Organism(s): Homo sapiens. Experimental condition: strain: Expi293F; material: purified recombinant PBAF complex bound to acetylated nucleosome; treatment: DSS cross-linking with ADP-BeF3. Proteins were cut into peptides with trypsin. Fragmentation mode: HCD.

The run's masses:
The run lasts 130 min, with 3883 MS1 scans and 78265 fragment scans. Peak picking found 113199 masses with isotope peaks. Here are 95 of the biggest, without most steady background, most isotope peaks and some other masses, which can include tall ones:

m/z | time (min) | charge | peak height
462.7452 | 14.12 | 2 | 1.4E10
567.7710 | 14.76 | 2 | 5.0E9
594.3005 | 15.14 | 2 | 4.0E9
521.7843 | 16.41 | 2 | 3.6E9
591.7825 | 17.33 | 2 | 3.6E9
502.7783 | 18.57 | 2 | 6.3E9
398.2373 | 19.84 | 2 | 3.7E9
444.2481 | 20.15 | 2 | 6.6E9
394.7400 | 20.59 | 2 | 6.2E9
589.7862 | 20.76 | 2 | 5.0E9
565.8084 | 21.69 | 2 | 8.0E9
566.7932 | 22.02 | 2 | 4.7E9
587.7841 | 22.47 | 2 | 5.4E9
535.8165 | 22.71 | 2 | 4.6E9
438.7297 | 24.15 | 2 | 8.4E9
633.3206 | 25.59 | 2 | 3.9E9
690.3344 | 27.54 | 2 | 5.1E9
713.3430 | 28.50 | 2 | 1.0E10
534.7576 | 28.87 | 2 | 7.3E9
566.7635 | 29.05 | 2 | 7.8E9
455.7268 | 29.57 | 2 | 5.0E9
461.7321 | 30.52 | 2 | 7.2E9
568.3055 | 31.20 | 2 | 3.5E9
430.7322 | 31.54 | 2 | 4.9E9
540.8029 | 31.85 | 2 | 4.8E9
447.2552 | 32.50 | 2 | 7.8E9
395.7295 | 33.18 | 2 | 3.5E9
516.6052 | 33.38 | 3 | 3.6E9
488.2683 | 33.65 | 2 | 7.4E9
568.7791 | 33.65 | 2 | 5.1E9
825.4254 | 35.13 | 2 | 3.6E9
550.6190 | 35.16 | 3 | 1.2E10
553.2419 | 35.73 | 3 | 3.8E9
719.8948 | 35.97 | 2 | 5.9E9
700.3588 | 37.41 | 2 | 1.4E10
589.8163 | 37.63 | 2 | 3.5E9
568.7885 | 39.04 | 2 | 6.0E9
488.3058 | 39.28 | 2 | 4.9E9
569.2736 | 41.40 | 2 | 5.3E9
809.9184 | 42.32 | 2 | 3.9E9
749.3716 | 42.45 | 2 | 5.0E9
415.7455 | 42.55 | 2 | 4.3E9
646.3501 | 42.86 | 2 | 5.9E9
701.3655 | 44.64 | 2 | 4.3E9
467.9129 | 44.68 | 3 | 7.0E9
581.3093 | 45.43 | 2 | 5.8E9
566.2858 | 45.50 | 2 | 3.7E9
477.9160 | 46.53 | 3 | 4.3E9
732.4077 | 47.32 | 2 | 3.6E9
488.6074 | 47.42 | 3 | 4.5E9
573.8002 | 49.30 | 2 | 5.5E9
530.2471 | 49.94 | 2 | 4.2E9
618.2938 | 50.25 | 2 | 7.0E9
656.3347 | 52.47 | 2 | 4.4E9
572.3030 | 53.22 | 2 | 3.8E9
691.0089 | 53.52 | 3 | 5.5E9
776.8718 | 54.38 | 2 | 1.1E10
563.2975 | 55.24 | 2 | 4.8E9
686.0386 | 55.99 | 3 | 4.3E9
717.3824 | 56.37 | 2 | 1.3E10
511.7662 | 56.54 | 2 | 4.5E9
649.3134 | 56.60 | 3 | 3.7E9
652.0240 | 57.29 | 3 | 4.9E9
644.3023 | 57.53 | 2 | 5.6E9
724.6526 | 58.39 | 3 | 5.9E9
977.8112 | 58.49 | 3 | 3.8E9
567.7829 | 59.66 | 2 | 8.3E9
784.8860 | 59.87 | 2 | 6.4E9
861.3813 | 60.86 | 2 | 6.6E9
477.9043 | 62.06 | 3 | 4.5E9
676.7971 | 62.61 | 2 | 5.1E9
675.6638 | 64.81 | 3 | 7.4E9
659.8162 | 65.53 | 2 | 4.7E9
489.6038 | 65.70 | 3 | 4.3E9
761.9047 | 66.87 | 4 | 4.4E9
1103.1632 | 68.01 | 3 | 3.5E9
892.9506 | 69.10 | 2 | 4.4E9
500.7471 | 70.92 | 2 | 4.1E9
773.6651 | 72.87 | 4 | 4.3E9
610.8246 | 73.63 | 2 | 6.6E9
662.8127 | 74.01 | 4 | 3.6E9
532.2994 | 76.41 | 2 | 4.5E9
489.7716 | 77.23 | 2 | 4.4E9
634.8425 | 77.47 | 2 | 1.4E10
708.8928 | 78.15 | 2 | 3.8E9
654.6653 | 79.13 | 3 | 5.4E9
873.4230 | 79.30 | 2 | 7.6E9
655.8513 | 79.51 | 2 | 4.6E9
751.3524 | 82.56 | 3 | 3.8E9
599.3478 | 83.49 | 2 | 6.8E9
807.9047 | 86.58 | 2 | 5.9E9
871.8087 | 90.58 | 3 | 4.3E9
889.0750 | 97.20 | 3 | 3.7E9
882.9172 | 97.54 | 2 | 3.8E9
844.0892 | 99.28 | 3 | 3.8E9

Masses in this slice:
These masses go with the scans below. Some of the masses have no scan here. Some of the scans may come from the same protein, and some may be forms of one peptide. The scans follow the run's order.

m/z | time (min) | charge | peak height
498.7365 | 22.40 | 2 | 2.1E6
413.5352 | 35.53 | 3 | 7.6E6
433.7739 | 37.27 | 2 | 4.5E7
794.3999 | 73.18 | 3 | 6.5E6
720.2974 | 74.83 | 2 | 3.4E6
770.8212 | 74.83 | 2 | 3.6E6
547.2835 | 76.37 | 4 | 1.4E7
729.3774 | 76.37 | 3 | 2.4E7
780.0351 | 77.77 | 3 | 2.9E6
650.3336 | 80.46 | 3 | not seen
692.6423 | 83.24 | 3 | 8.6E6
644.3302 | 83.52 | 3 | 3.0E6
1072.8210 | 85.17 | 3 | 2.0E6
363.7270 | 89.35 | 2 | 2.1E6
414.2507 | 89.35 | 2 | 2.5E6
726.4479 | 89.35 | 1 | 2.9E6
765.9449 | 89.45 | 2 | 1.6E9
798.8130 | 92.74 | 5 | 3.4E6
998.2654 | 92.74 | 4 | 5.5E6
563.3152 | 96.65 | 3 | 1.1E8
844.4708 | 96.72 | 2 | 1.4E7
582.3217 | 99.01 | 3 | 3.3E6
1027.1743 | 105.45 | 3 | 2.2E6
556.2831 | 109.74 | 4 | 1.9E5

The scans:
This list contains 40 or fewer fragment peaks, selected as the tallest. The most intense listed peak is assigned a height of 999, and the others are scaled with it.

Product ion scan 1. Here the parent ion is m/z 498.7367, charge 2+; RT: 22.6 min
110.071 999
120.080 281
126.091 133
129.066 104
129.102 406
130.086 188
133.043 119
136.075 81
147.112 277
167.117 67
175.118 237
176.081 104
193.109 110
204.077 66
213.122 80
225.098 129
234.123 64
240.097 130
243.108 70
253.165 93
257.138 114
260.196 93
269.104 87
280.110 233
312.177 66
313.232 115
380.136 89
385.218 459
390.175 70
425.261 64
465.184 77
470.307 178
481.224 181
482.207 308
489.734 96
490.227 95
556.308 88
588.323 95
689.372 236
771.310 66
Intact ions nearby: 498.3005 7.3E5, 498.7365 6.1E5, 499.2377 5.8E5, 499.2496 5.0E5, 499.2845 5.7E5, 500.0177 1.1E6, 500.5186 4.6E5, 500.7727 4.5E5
Peak identities:
175.12,y1
312.18,y2
425.26,y3
588.32,y4
689.37,y5
133.04,a1
280.11,a2
489.73,parent-H2O^2
490.23,parent-NH3^2
110.07,immonium H
120.08,immonium F
136.08,immonium Y
Putative peptide: C(cam)FTYLHR - probable

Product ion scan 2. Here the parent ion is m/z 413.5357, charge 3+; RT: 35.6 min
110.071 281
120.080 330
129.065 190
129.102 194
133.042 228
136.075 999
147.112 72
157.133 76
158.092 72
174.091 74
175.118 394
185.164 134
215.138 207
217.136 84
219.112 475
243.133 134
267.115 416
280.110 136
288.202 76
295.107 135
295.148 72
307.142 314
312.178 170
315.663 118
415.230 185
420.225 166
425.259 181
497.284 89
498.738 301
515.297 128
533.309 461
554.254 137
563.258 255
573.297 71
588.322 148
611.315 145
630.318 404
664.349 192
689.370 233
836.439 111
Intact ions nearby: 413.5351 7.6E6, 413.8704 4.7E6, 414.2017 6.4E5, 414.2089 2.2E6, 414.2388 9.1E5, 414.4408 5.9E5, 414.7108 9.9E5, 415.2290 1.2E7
Against scan 1, this peptide measures about 242.13 Da heavier. Recurring here: that scan's y1, y2, y3, y4 and y5.
Peak identities:
175.12,y1
312.18,y2
425.26,y3
588.32,y4
689.37,y5
836.44,y6
498.74,y7^2
563.26,y8^2
243.13,b2
158.09,y1-NH3
295.15,y2-NH3
554.25,y8-H2O^2
215.14,a2
110.07,immonium H
120.08,immonium F
133.04,immonium C(cam)
136.08,immonium Y
Putative peptide: IEC(cam)FTYLHR - secure

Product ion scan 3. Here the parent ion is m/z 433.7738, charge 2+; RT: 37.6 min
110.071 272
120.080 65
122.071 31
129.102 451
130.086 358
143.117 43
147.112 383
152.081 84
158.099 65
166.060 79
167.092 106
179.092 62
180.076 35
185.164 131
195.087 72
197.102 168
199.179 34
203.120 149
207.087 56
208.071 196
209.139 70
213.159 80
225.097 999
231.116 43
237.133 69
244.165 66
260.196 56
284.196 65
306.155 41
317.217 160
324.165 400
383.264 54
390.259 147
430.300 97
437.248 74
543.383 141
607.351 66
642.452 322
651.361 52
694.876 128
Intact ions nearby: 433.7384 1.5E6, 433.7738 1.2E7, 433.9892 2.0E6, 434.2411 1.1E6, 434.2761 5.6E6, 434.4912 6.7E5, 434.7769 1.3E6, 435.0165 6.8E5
Peak identities:
147.11,y1
260.20,y2
317.22,y3
430.30,y4
543.38,y5
642.45,y6
390.26,y7^2
225.10,b2
324.17,b3
437.25,b4
607.35,b6
129.10,y1-H2O
130.09,y1-NH3
207.09,b2-H2O
306.16,b3-H2O
197.10,a2
185.16,internal-VI-CO
209.14,internal-HV-CO
213.16,internal-VI
237.13,internal-HV
284.20,internal-IIG
383.26,internal-VIIG
110.07,immonium H
Putative peptide: SHVIIGLK - secure

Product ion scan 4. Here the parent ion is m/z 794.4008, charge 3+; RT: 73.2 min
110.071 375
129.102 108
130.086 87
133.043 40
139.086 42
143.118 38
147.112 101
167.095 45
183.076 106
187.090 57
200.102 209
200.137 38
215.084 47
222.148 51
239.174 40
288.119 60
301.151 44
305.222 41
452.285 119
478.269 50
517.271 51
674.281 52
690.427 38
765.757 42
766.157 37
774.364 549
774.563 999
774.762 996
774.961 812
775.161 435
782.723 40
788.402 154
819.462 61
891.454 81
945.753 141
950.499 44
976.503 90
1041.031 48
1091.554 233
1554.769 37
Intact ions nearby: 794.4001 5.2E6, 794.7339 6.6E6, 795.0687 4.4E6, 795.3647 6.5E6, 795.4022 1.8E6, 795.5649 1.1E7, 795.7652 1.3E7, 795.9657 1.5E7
Peak identities:
147.11,y1
1554.77,y14
891.45,y16^2
976.50,y18^2
1041.03,y19^2
1091.55,y20^2
200.10,b2
301.15,b3
129.10,y1-H2O
130.09,y1-NH3
950.50,y9-H2O
183.08,b2-NH3
788.40,parent-H2O^3
288.12,internal-TEG
110.07,immonium H
Putative peptide: AQTEGINISEE(cam)ALNHLGEIGTK - outside chance; else AQTEGINISE(cam)EALNHLGEIGTK - outside chance; else AQTEGINISEEALNH(cam)LGEIGTK - outside chance
The doubt is over which residue is modified.

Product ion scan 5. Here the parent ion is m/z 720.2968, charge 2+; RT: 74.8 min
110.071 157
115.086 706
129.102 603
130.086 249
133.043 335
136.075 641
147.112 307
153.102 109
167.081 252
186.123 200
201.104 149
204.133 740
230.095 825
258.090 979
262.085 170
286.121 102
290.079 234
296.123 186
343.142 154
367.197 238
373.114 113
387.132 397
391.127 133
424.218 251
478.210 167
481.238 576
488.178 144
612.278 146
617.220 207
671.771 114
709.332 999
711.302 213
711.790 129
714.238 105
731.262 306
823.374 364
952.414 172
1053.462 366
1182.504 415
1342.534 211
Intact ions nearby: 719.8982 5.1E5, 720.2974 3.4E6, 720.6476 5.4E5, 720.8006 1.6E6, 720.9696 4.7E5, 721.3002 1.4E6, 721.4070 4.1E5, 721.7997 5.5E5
Peak identities:
147.11,y1
204.13,y2
367.20,y3
424.22,y4
481.24,y5
612.28,y6
709.33,y7
823.37,y8
952.41,y9
1053.46,y10
1182.50,y11
1342.53,y12
671.77,y12^2
258.09,b2
387.13,b3
488.18,b4
617.22,b5
731.26,b6
129.10,y1-H2O
130.09,y1-NH3
186.12,y2-H2O
714.24,b6-NH3
230.10,a2
711.79,parent-NH3^2
262.09,internal-C(cam)E-CO
286.12,internal-PMG
290.08,internal-C(cam)E
343.14,internal-NPM
373.11,internal-C(cam)ET-H2O
391.13,internal-C(cam)ET
133.04,immonium C(cam)
136.08,immonium Y
Putative peptide: PC(cam)ETENPMGGYGK - secure

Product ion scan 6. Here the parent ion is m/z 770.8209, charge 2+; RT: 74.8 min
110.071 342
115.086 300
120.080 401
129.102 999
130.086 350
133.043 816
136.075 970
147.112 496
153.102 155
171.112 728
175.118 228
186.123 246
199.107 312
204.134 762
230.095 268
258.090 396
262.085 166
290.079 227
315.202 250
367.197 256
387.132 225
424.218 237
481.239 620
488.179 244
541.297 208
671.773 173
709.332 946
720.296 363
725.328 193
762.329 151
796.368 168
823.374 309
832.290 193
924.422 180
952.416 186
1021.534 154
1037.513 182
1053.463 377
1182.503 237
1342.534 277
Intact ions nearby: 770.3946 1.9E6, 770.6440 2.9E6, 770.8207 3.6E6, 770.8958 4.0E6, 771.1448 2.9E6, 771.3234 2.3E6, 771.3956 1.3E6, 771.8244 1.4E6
Relative to scan 5, the neutral mass is about 101.05 Da heavier. The two peak together, so the shorter may have broken off the longer in the ion source. Recurring here: scan 5's y5, y7, y8, y9, y10, y11, y12 and y12^2. Shifted by that mass: that scan's b3 to 488.18 (b4 here).
Peak identities:
147.11,y1
204.13,y2
367.20,y3
424.22,y4
481.24,y5
709.33,y7
823.37,y8
952.42,y9
1053.46,y10
1182.50,y11
1342.53,y12
671.77,y12^2
720.30,y13^2
199.11,b2
488.18,b4
129.10,y1-H2O
130.09,y1-NH3
186.12,y2-H2O
171.11,a2
230.10,internal-PC(cam)-CO
258.09,internal-PC(cam)
262.09,internal-C(cam)E-CO
290.08,internal-C(cam)E
387.13,internal-PC(cam)E
133.04,immonium C(cam)
136.08,immonium Y
Putative peptide: TPC(cam)ETENPMGGYGK - secure

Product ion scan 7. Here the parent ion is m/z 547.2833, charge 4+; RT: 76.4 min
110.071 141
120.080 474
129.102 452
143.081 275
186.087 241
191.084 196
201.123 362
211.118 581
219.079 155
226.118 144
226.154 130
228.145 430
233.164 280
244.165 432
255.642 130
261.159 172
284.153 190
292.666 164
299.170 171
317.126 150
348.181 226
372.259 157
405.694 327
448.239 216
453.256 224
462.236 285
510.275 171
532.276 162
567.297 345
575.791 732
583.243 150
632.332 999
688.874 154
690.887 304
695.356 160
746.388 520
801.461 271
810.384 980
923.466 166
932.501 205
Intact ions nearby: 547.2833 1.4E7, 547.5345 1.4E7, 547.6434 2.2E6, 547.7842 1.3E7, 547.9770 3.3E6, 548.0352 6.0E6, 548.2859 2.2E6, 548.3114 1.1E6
Peak identities:
244.17,y2
372.26,y3
801.46,y7
932.50,y8
532.28,y9^2
575.79,y10^2
632.33,y11^2
688.87,y12^2
746.39,y13^2
228.15,b2
453.26,b4
510.28,b5
255.64,b5^2
567.30,b6
284.15,b6^2
695.36,b7
348.18,b7^2
810.38,b8
405.69,b8^2
923.47,b9
462.24,b9^2
129.10,y1-H2O
226.15,y2-H2O
211.12,b2-NH3
186.09,internal-QG
191.08,internal-SM-CO
201.12,internal-LS
219.08,internal-SM
226.12,internal-PQ
299.17,internal-GQL
317.13,internal-MGQ
583.24,internal-PQGGQD
Putative peptide: ARPQGGQDILSMMGQLMKPK - secure

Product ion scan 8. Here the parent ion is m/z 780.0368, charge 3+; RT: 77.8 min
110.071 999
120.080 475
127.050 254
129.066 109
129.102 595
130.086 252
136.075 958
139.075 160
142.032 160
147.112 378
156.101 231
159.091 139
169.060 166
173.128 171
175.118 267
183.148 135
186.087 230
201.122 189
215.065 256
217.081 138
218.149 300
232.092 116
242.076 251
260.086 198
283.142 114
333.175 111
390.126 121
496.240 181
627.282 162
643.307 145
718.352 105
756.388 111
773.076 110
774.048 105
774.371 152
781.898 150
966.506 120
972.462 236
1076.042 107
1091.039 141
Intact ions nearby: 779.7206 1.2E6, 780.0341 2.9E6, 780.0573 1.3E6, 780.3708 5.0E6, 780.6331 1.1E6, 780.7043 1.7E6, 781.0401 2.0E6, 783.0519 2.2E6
Peak identities:
147.11,y1
218.15,y2
333.18,y3
496.24,y4
643.31,y5
756.39,y6
972.46,y8
260.09,b2
627.28,b10^2
129.10,y1-H2O
130.09,y1-NH3
201.12,y2-NH3
242.08,b2-H2O
232.09,a2
217.08,internal-SE
110.07,immonium H
120.08,immonium F
136.08,immonium Y
Putative peptide: (cam)-DSIEKEHVEEISELFYDAK - favoured; else D(cam)SIEKEHVEEISELFYDAK - outside chance
The doubt is over which residue is modified.

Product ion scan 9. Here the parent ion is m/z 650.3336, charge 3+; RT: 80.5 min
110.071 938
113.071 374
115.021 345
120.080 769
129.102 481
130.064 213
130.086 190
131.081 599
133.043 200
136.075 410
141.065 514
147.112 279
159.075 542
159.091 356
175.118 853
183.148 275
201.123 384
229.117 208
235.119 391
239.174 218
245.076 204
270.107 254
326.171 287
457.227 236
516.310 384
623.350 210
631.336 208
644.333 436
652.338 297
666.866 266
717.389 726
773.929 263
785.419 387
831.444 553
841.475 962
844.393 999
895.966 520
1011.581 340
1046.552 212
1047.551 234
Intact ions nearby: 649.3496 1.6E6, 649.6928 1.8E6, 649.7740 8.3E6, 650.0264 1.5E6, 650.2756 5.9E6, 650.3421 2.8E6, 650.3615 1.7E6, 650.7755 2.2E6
Peak identities:
175.12,y1
516.31,y4
631.34,y5
841.48,y7
1011.58,y9
623.35,y11^2
666.87,y12^2
717.39,y13^2
773.93,y14^2
831.44,y15^2
895.97,y16^2
159.08,b2
141.07,b2-H2O
270.11,b3-H2O
131.08,a2
644.33,parent-H2O^3
201.12,internal-DI-CO
229.12,internal-DI
235.12,internal-PH
245.08,internal-ED
326.17,internal-PLD
457.23,internal-DLLD
110.07,immonium H
Putative peptide: GTEDITSPHGIPLDLLDR - secure

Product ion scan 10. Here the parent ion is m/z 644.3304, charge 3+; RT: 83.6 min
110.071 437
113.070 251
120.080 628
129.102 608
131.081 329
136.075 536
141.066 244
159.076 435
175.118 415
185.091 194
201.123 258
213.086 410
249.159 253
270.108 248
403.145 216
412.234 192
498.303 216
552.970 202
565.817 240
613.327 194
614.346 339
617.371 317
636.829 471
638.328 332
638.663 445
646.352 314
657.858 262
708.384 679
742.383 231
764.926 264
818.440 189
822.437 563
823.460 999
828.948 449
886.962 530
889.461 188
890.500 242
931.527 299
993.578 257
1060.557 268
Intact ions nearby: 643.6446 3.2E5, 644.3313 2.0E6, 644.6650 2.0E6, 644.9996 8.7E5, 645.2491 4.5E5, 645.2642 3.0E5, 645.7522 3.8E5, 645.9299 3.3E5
Compared with scan 9, this peptide measures about 18.01 Da lighter. The peaks in common include that scan's b2 and y1. Shifted by that mass, divided by the ion's charge: that scan's y4 to 498.30, y5 to 613.33, y7 to 823.46, y9 to 993.58, y11^2 to 614.35.
Peak identities:
175.12,y1
498.30,y4
613.33,y5
823.46,y7
412.23,y7^2
993.58,y9
565.82,y10^2
614.35,y11^2
657.86,y12^2
708.38,y13^2
764.93,y14^2
822.44,y15^2
886.96,y16^2
159.08,b2
403.15,b4
141.07,b2-H2O
270.11,b3-H2O
131.08,a2
638.33,parent-H2O^3
638.66,parent-NH3^3
185.09,internal-SP
110.07,immonium H
Putative peptide: GTEDITSPHGIPLDLLD(-h2o)R - probable

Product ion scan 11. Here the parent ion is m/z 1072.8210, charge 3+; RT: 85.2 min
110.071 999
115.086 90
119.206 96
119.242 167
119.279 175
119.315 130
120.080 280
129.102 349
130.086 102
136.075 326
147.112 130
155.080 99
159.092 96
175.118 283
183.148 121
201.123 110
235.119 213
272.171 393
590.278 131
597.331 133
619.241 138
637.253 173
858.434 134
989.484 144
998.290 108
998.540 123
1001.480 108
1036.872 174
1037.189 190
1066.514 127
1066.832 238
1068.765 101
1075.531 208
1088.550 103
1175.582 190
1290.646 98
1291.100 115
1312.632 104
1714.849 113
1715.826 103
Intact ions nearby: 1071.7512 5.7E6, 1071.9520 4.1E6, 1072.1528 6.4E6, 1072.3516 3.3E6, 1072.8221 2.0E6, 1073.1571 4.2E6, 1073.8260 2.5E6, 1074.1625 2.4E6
Peak identities:
175.12,y1
272.17,y2
597.33,y5
858.43,y7
989.48,y8
1088.55,y9
1175.58,y10
1312.63,y11
1714.85,y15
637.25,b6
619.24,b6-H2O
1066.83,parent-H2O^3
235.12,internal-PH
110.07,immonium H
120.08,immonium F
136.08,immonium Y
Putative peptide: ESPHGEPFC(cam)LANYPSAFHSVMFNPVEPR - probable

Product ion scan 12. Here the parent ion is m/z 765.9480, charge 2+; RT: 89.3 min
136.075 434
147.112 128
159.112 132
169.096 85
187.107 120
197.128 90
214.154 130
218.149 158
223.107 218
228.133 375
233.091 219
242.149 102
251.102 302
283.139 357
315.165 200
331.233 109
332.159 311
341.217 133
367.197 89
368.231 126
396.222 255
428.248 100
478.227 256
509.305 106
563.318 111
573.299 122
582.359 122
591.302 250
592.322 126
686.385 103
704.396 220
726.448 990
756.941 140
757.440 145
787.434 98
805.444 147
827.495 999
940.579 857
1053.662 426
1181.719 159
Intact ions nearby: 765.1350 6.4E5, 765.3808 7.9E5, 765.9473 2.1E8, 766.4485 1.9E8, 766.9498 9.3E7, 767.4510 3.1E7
Peak identities:
147.11,y1
218.15,y2
331.23,y3
726.45,y7
827.50,y8
940.58,y9
1053.66,y10
1181.72,y11
251.10,b2
478.23,b4
704.40,b6
805.44,b7
582.36,y11-H2O^2
233.09,b2-H2O
332.16,b3-H2O
573.30,b5-H2O
686.39,b6-H2O
787.43,b7-H2O
223.11,a2
756.94,parent-H2O^2
159.11,internal-SV-CO
169.10,internal-PA
187.11,internal-SV
214.15,internal-QL-CO
228.13,internal-VQ
242.15,internal-QL
283.14,internal-PAN
315.17,internal-SVQ
341.22,internal-VQL
396.22,internal-PANL
428.25,internal-SVQL
509.31,internal-PANLL
136.08,immonium Y
757.44,parent-H2O^2 iso1
Putative peptide: YSVQLLTPANLLAK - secure

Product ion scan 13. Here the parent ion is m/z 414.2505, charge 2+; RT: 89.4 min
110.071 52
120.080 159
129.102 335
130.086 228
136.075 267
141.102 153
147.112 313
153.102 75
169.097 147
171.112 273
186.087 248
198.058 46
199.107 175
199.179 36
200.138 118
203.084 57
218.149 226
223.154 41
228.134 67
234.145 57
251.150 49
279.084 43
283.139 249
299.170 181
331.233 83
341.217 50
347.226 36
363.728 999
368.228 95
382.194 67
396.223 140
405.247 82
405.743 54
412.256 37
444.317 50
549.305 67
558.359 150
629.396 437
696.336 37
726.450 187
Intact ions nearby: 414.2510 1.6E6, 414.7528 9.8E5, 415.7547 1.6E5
Relative to scan 12, the neutral mass is about 703.39 Da lighter. Shared peaks include scan 12's y1, y2, y3 and y7.
Peak identities:
147.11,y1
218.15,y2
331.23,y3
444.32,y4
558.36,y5
629.40,y6
726.45,y7
363.73,y7^2
199.11,b2
129.10,y1-H2O
130.09,y1-NH3
200.14,y2-H2O
171.11,a2
405.25,parent-H2O^2
405.74,parent-NH3^2
141.10,internal-PA-CO
169.10,internal-PA
186.09,internal-AN
228.13,internal-NL
283.14,internal-PAN
299.17,internal-ANL
341.22,internal-NLL
396.22,internal-PANL
412.26,internal-ANLL
Putative peptide: TPANLLAK - secure

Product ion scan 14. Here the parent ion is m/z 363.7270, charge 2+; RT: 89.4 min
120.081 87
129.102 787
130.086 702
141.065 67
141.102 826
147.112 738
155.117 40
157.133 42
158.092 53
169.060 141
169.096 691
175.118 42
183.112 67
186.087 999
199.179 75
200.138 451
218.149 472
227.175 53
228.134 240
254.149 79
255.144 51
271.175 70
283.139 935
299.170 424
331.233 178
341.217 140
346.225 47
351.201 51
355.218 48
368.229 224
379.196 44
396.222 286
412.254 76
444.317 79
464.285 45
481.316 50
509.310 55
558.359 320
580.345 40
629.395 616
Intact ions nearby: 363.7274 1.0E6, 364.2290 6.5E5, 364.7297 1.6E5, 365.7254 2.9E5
Compared with scan 13, the neutral mass is about 101.05 Da lighter. The two peak together, so the shorter may have broken off the longer in the ion source. Recurring here: scan 13's y1, y2, y3, y4, y5 and y6.
Peak identities:
147.11,y1
218.15,y2
331.23,y3
444.32,y4
558.36,y5
629.40,y6
169.10,b2
283.14,b3
396.22,b4
509.31,b5
580.35,b6
129.10,y1-H2O
130.09,y1-NH3
200.14,y2-H2O
379.20,b4-NH3
141.10,a2
255.14,a3
368.23,a4
355.22,parent-NH3^2
158.09,internal-AN-CO
186.09,internal-AN
199.18,internal-LL-CO
227.18,internal-LL
228.13,internal-NL
299.17,internal-ANL
341.22,internal-NLL
412.25,internal-ANLL
Putative peptide: PANLLAK - secure

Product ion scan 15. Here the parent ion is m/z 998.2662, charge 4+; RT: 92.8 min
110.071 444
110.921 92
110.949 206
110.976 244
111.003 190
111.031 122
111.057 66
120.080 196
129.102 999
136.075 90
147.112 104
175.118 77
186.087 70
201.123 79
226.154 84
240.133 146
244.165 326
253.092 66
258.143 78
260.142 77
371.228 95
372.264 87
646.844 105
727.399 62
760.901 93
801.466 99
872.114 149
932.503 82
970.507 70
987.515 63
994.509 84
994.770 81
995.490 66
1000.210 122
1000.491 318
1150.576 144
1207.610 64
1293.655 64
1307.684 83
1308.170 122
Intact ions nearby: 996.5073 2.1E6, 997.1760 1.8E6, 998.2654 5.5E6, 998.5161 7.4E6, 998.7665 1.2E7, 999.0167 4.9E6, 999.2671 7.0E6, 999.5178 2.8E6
Compared with scan 7, this peptide measures about 1803.93 Da heavier. The peaks in common include that scan's y2, y3, y7 and y8.
Peak identities:
147.11,y1
244.17,y2
372.26,y3
801.47,y7
932.50,y8
1150.58,y10
258.14,b2
371.23,b3
727.40,b6
646.84,b11^2
760.90,b13^2
872.11,b24^3
129.10,y1-H2O
226.15,y2-H2O
240.13,b2-H2O
110.07,immonium H
Putative peptide: KEIIQDVTLHDLDVANARPQGGQDILSMMGQLMKPK - probable

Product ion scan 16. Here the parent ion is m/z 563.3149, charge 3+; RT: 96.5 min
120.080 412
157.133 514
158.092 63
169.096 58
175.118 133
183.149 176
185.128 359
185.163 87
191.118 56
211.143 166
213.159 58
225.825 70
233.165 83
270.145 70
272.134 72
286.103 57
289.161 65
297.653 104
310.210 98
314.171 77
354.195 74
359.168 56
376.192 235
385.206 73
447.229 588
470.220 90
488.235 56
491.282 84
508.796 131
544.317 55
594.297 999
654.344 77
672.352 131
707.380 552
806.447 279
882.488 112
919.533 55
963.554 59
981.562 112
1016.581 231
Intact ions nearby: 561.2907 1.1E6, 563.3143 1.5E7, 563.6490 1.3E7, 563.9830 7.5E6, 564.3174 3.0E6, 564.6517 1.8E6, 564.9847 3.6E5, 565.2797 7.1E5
Peak identities:
175.12,y1
289.16,y2
376.19,y3
447.23,y4
594.30,y5
297.65,y5^2
707.38,y6
354.20,y6^2
806.45,y7
919.53,y8
1016.58,y9
508.80,y9^2
544.32,y10^2
185.13,b2
314.17,b3
488.24,b5
672.35,b7
882.49,b9
981.56,b10
158.09,y1-NH3
272.13,y2-NH3
359.17,y3-NH3
470.22,b5-H2O
654.34,b7-H2O
963.55,b10-H2O
157.13,a2
169.10,internal-AP
183.15,internal-PI-CO
185.16,internal-IV-CO
211.14,internal-PI
213.16,internal-IV
310.21,internal-PIV
120.08,immonium F
Putative peptide: ALESSIAPIVIFASNR - secure

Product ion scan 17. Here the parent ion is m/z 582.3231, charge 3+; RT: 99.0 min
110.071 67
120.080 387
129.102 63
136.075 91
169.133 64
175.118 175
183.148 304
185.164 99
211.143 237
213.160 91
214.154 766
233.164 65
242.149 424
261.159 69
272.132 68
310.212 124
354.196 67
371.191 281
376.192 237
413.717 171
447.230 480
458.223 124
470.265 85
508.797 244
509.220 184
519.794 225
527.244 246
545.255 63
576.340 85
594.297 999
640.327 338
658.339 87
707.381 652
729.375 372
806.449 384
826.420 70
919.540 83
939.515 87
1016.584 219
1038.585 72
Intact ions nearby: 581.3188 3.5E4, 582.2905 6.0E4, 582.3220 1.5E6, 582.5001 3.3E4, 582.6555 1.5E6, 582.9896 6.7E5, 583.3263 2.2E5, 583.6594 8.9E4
Compared with scan 16, the neutral mass is about 57.02 Da heavier. Recurring here: that scan's y4, y5, y6, y6^2, y7, y8, y9 and y9^2. Shifted by that mass: that scan's b2 to 242.15, b3 to 371.19, b5 to 545.26, b7 to 729.38, b9 to 939.52.
Peak identities:
175.12,y1
376.19,y3
447.23,y4
594.30,y5
707.38,y6
354.20,y6^2
806.45,y7
919.54,y8
1016.58,y9
508.80,y9^2
242.15,b2
371.19,b3
458.22,b4
545.26,b5
658.34,b6
729.38,b7
826.42,b8
939.52,b9
1038.59,b10
272.13,y2-NH3
527.24,b5-H2O
640.33,b6-H2O
214.15,a2
183.15,internal-PI-CO
185.16,internal-IV-CO
211.14,internal-PI
213.16,internal-IV
233.16,internal-IF-CO
261.16,internal-IF
310.21,internal-PIV
120.08,immonium F
Putative peptide: (cam)-ALESSIAPIVIFASNR - favoured

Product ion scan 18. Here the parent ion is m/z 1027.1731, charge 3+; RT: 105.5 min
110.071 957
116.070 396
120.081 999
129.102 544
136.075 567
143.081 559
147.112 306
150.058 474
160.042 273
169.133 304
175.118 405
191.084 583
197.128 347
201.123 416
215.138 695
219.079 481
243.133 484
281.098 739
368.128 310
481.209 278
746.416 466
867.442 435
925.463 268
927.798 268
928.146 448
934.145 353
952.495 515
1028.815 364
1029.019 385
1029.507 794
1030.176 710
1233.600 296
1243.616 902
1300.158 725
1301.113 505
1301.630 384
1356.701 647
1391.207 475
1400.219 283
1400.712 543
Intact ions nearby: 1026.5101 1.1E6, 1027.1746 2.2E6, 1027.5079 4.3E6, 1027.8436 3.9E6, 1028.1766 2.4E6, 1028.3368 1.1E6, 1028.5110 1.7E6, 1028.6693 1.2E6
Peak identities:
150.06,y1
281.10,y2
368.13,y3
481.21,y4
243.13,b2
952.50,b17^2
1243.62,b23^2
1300.16,b24^2
1356.70,b25^2
1400.22,b26^2
1391.21,b26-H2O^2
215.14,a2
110.07,immonium H
1400.71,b26^2 iso1
Putative peptide: EIIQDVTLHDLDVANARPQGGQDILSMM - probable

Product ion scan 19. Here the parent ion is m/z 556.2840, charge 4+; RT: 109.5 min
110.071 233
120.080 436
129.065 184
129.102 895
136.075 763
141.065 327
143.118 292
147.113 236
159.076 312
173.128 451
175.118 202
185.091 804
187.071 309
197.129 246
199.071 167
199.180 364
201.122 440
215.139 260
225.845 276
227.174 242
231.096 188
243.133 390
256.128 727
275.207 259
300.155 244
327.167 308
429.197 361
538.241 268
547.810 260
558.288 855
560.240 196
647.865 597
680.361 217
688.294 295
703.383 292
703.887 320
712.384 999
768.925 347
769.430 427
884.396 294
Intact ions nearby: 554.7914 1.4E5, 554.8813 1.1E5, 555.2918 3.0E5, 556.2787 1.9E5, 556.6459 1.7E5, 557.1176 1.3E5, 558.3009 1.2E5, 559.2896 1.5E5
Peak identities: none made
Putative peptide: unidentified

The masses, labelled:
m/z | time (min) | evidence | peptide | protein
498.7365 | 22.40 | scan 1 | C(cam)FTYLHR | RUVBL1
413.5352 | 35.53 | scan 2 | IEC(cam)FTYLHR | RUVBL1
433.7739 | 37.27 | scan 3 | SHVIIGLK | RUVBL1
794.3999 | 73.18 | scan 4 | AQTEGINISEE(cam)ALNHLGEIGTK (only a guess) | RUVBL1, if the peptide is right
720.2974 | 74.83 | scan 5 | PC(cam)ETENPMGGYGK | RUVBL1
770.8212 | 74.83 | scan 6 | TPC(cam)ETENPMGGYGK | RUVBL1
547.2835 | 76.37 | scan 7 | ARPQGGQDILSMMGQLMKPK | RUVBL1
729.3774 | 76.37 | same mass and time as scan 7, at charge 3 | ARPQGGQDILSMMGQLMKPK | RUVBL1
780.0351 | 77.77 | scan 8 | (cam)-DSIEKEHVEEISELFYDAK (uncertain) | RUVBL1, if the peptide is right
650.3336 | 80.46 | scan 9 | GTEDITSPHGIPLDLLDR | RUVBL1
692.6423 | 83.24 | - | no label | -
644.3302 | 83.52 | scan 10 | GTEDITSPHGIPLDLLD(-h2o)R | RUVBL1
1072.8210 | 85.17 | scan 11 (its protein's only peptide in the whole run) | ESPHGEPFC(cam)LANYPSAFHSVMFNPVEPR | DCAF5 (rests on one peptide)
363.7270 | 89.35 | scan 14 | PANLLAK | RUVBL1 (or a close relative)
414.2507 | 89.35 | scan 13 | TPANLLAK | RUVBL1 (or a close relative)
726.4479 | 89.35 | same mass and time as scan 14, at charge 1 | PANLLAK | RUVBL1 (or a close relative)
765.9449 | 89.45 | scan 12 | YSVQLLTPANLLAK | RUVBL1
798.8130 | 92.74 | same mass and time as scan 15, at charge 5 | KEIIQDVTLHDLDVANARPQGGQDILSMMGQLMKPK | RUVBL1
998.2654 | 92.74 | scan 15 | KEIIQDVTLHDLDVANARPQGGQDILSMMGQLMKPK | RUVBL1
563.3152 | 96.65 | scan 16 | ALESSIAPIVIFASNR | RUVBL1
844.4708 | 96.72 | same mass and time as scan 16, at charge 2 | ALESSIAPIVIFASNR | RUVBL1
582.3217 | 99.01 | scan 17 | (cam)-ALESSIAPIVIFASNR (uncertain) | RUVBL1, if the peptide is right
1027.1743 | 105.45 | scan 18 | EIIQDVTLHDLDVANARPQGGQDILSMM | RUVBL1
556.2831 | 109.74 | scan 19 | no label | -

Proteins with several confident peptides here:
- Scans 1, 2, 3, 5, 6, 7, 9, 10, 12, 13, 14, 15, 16 and 18: 13 peptides of RuvB-like 1 (RUVBL1, Q9Y265). These scans cover residues 139-152, 155-162, 232-267, 309-333, 340-357 and 405-418 of its 456 residues. 2 of the peptides could also come from a close relative. Scans 4, 8 and 17 may belong here too.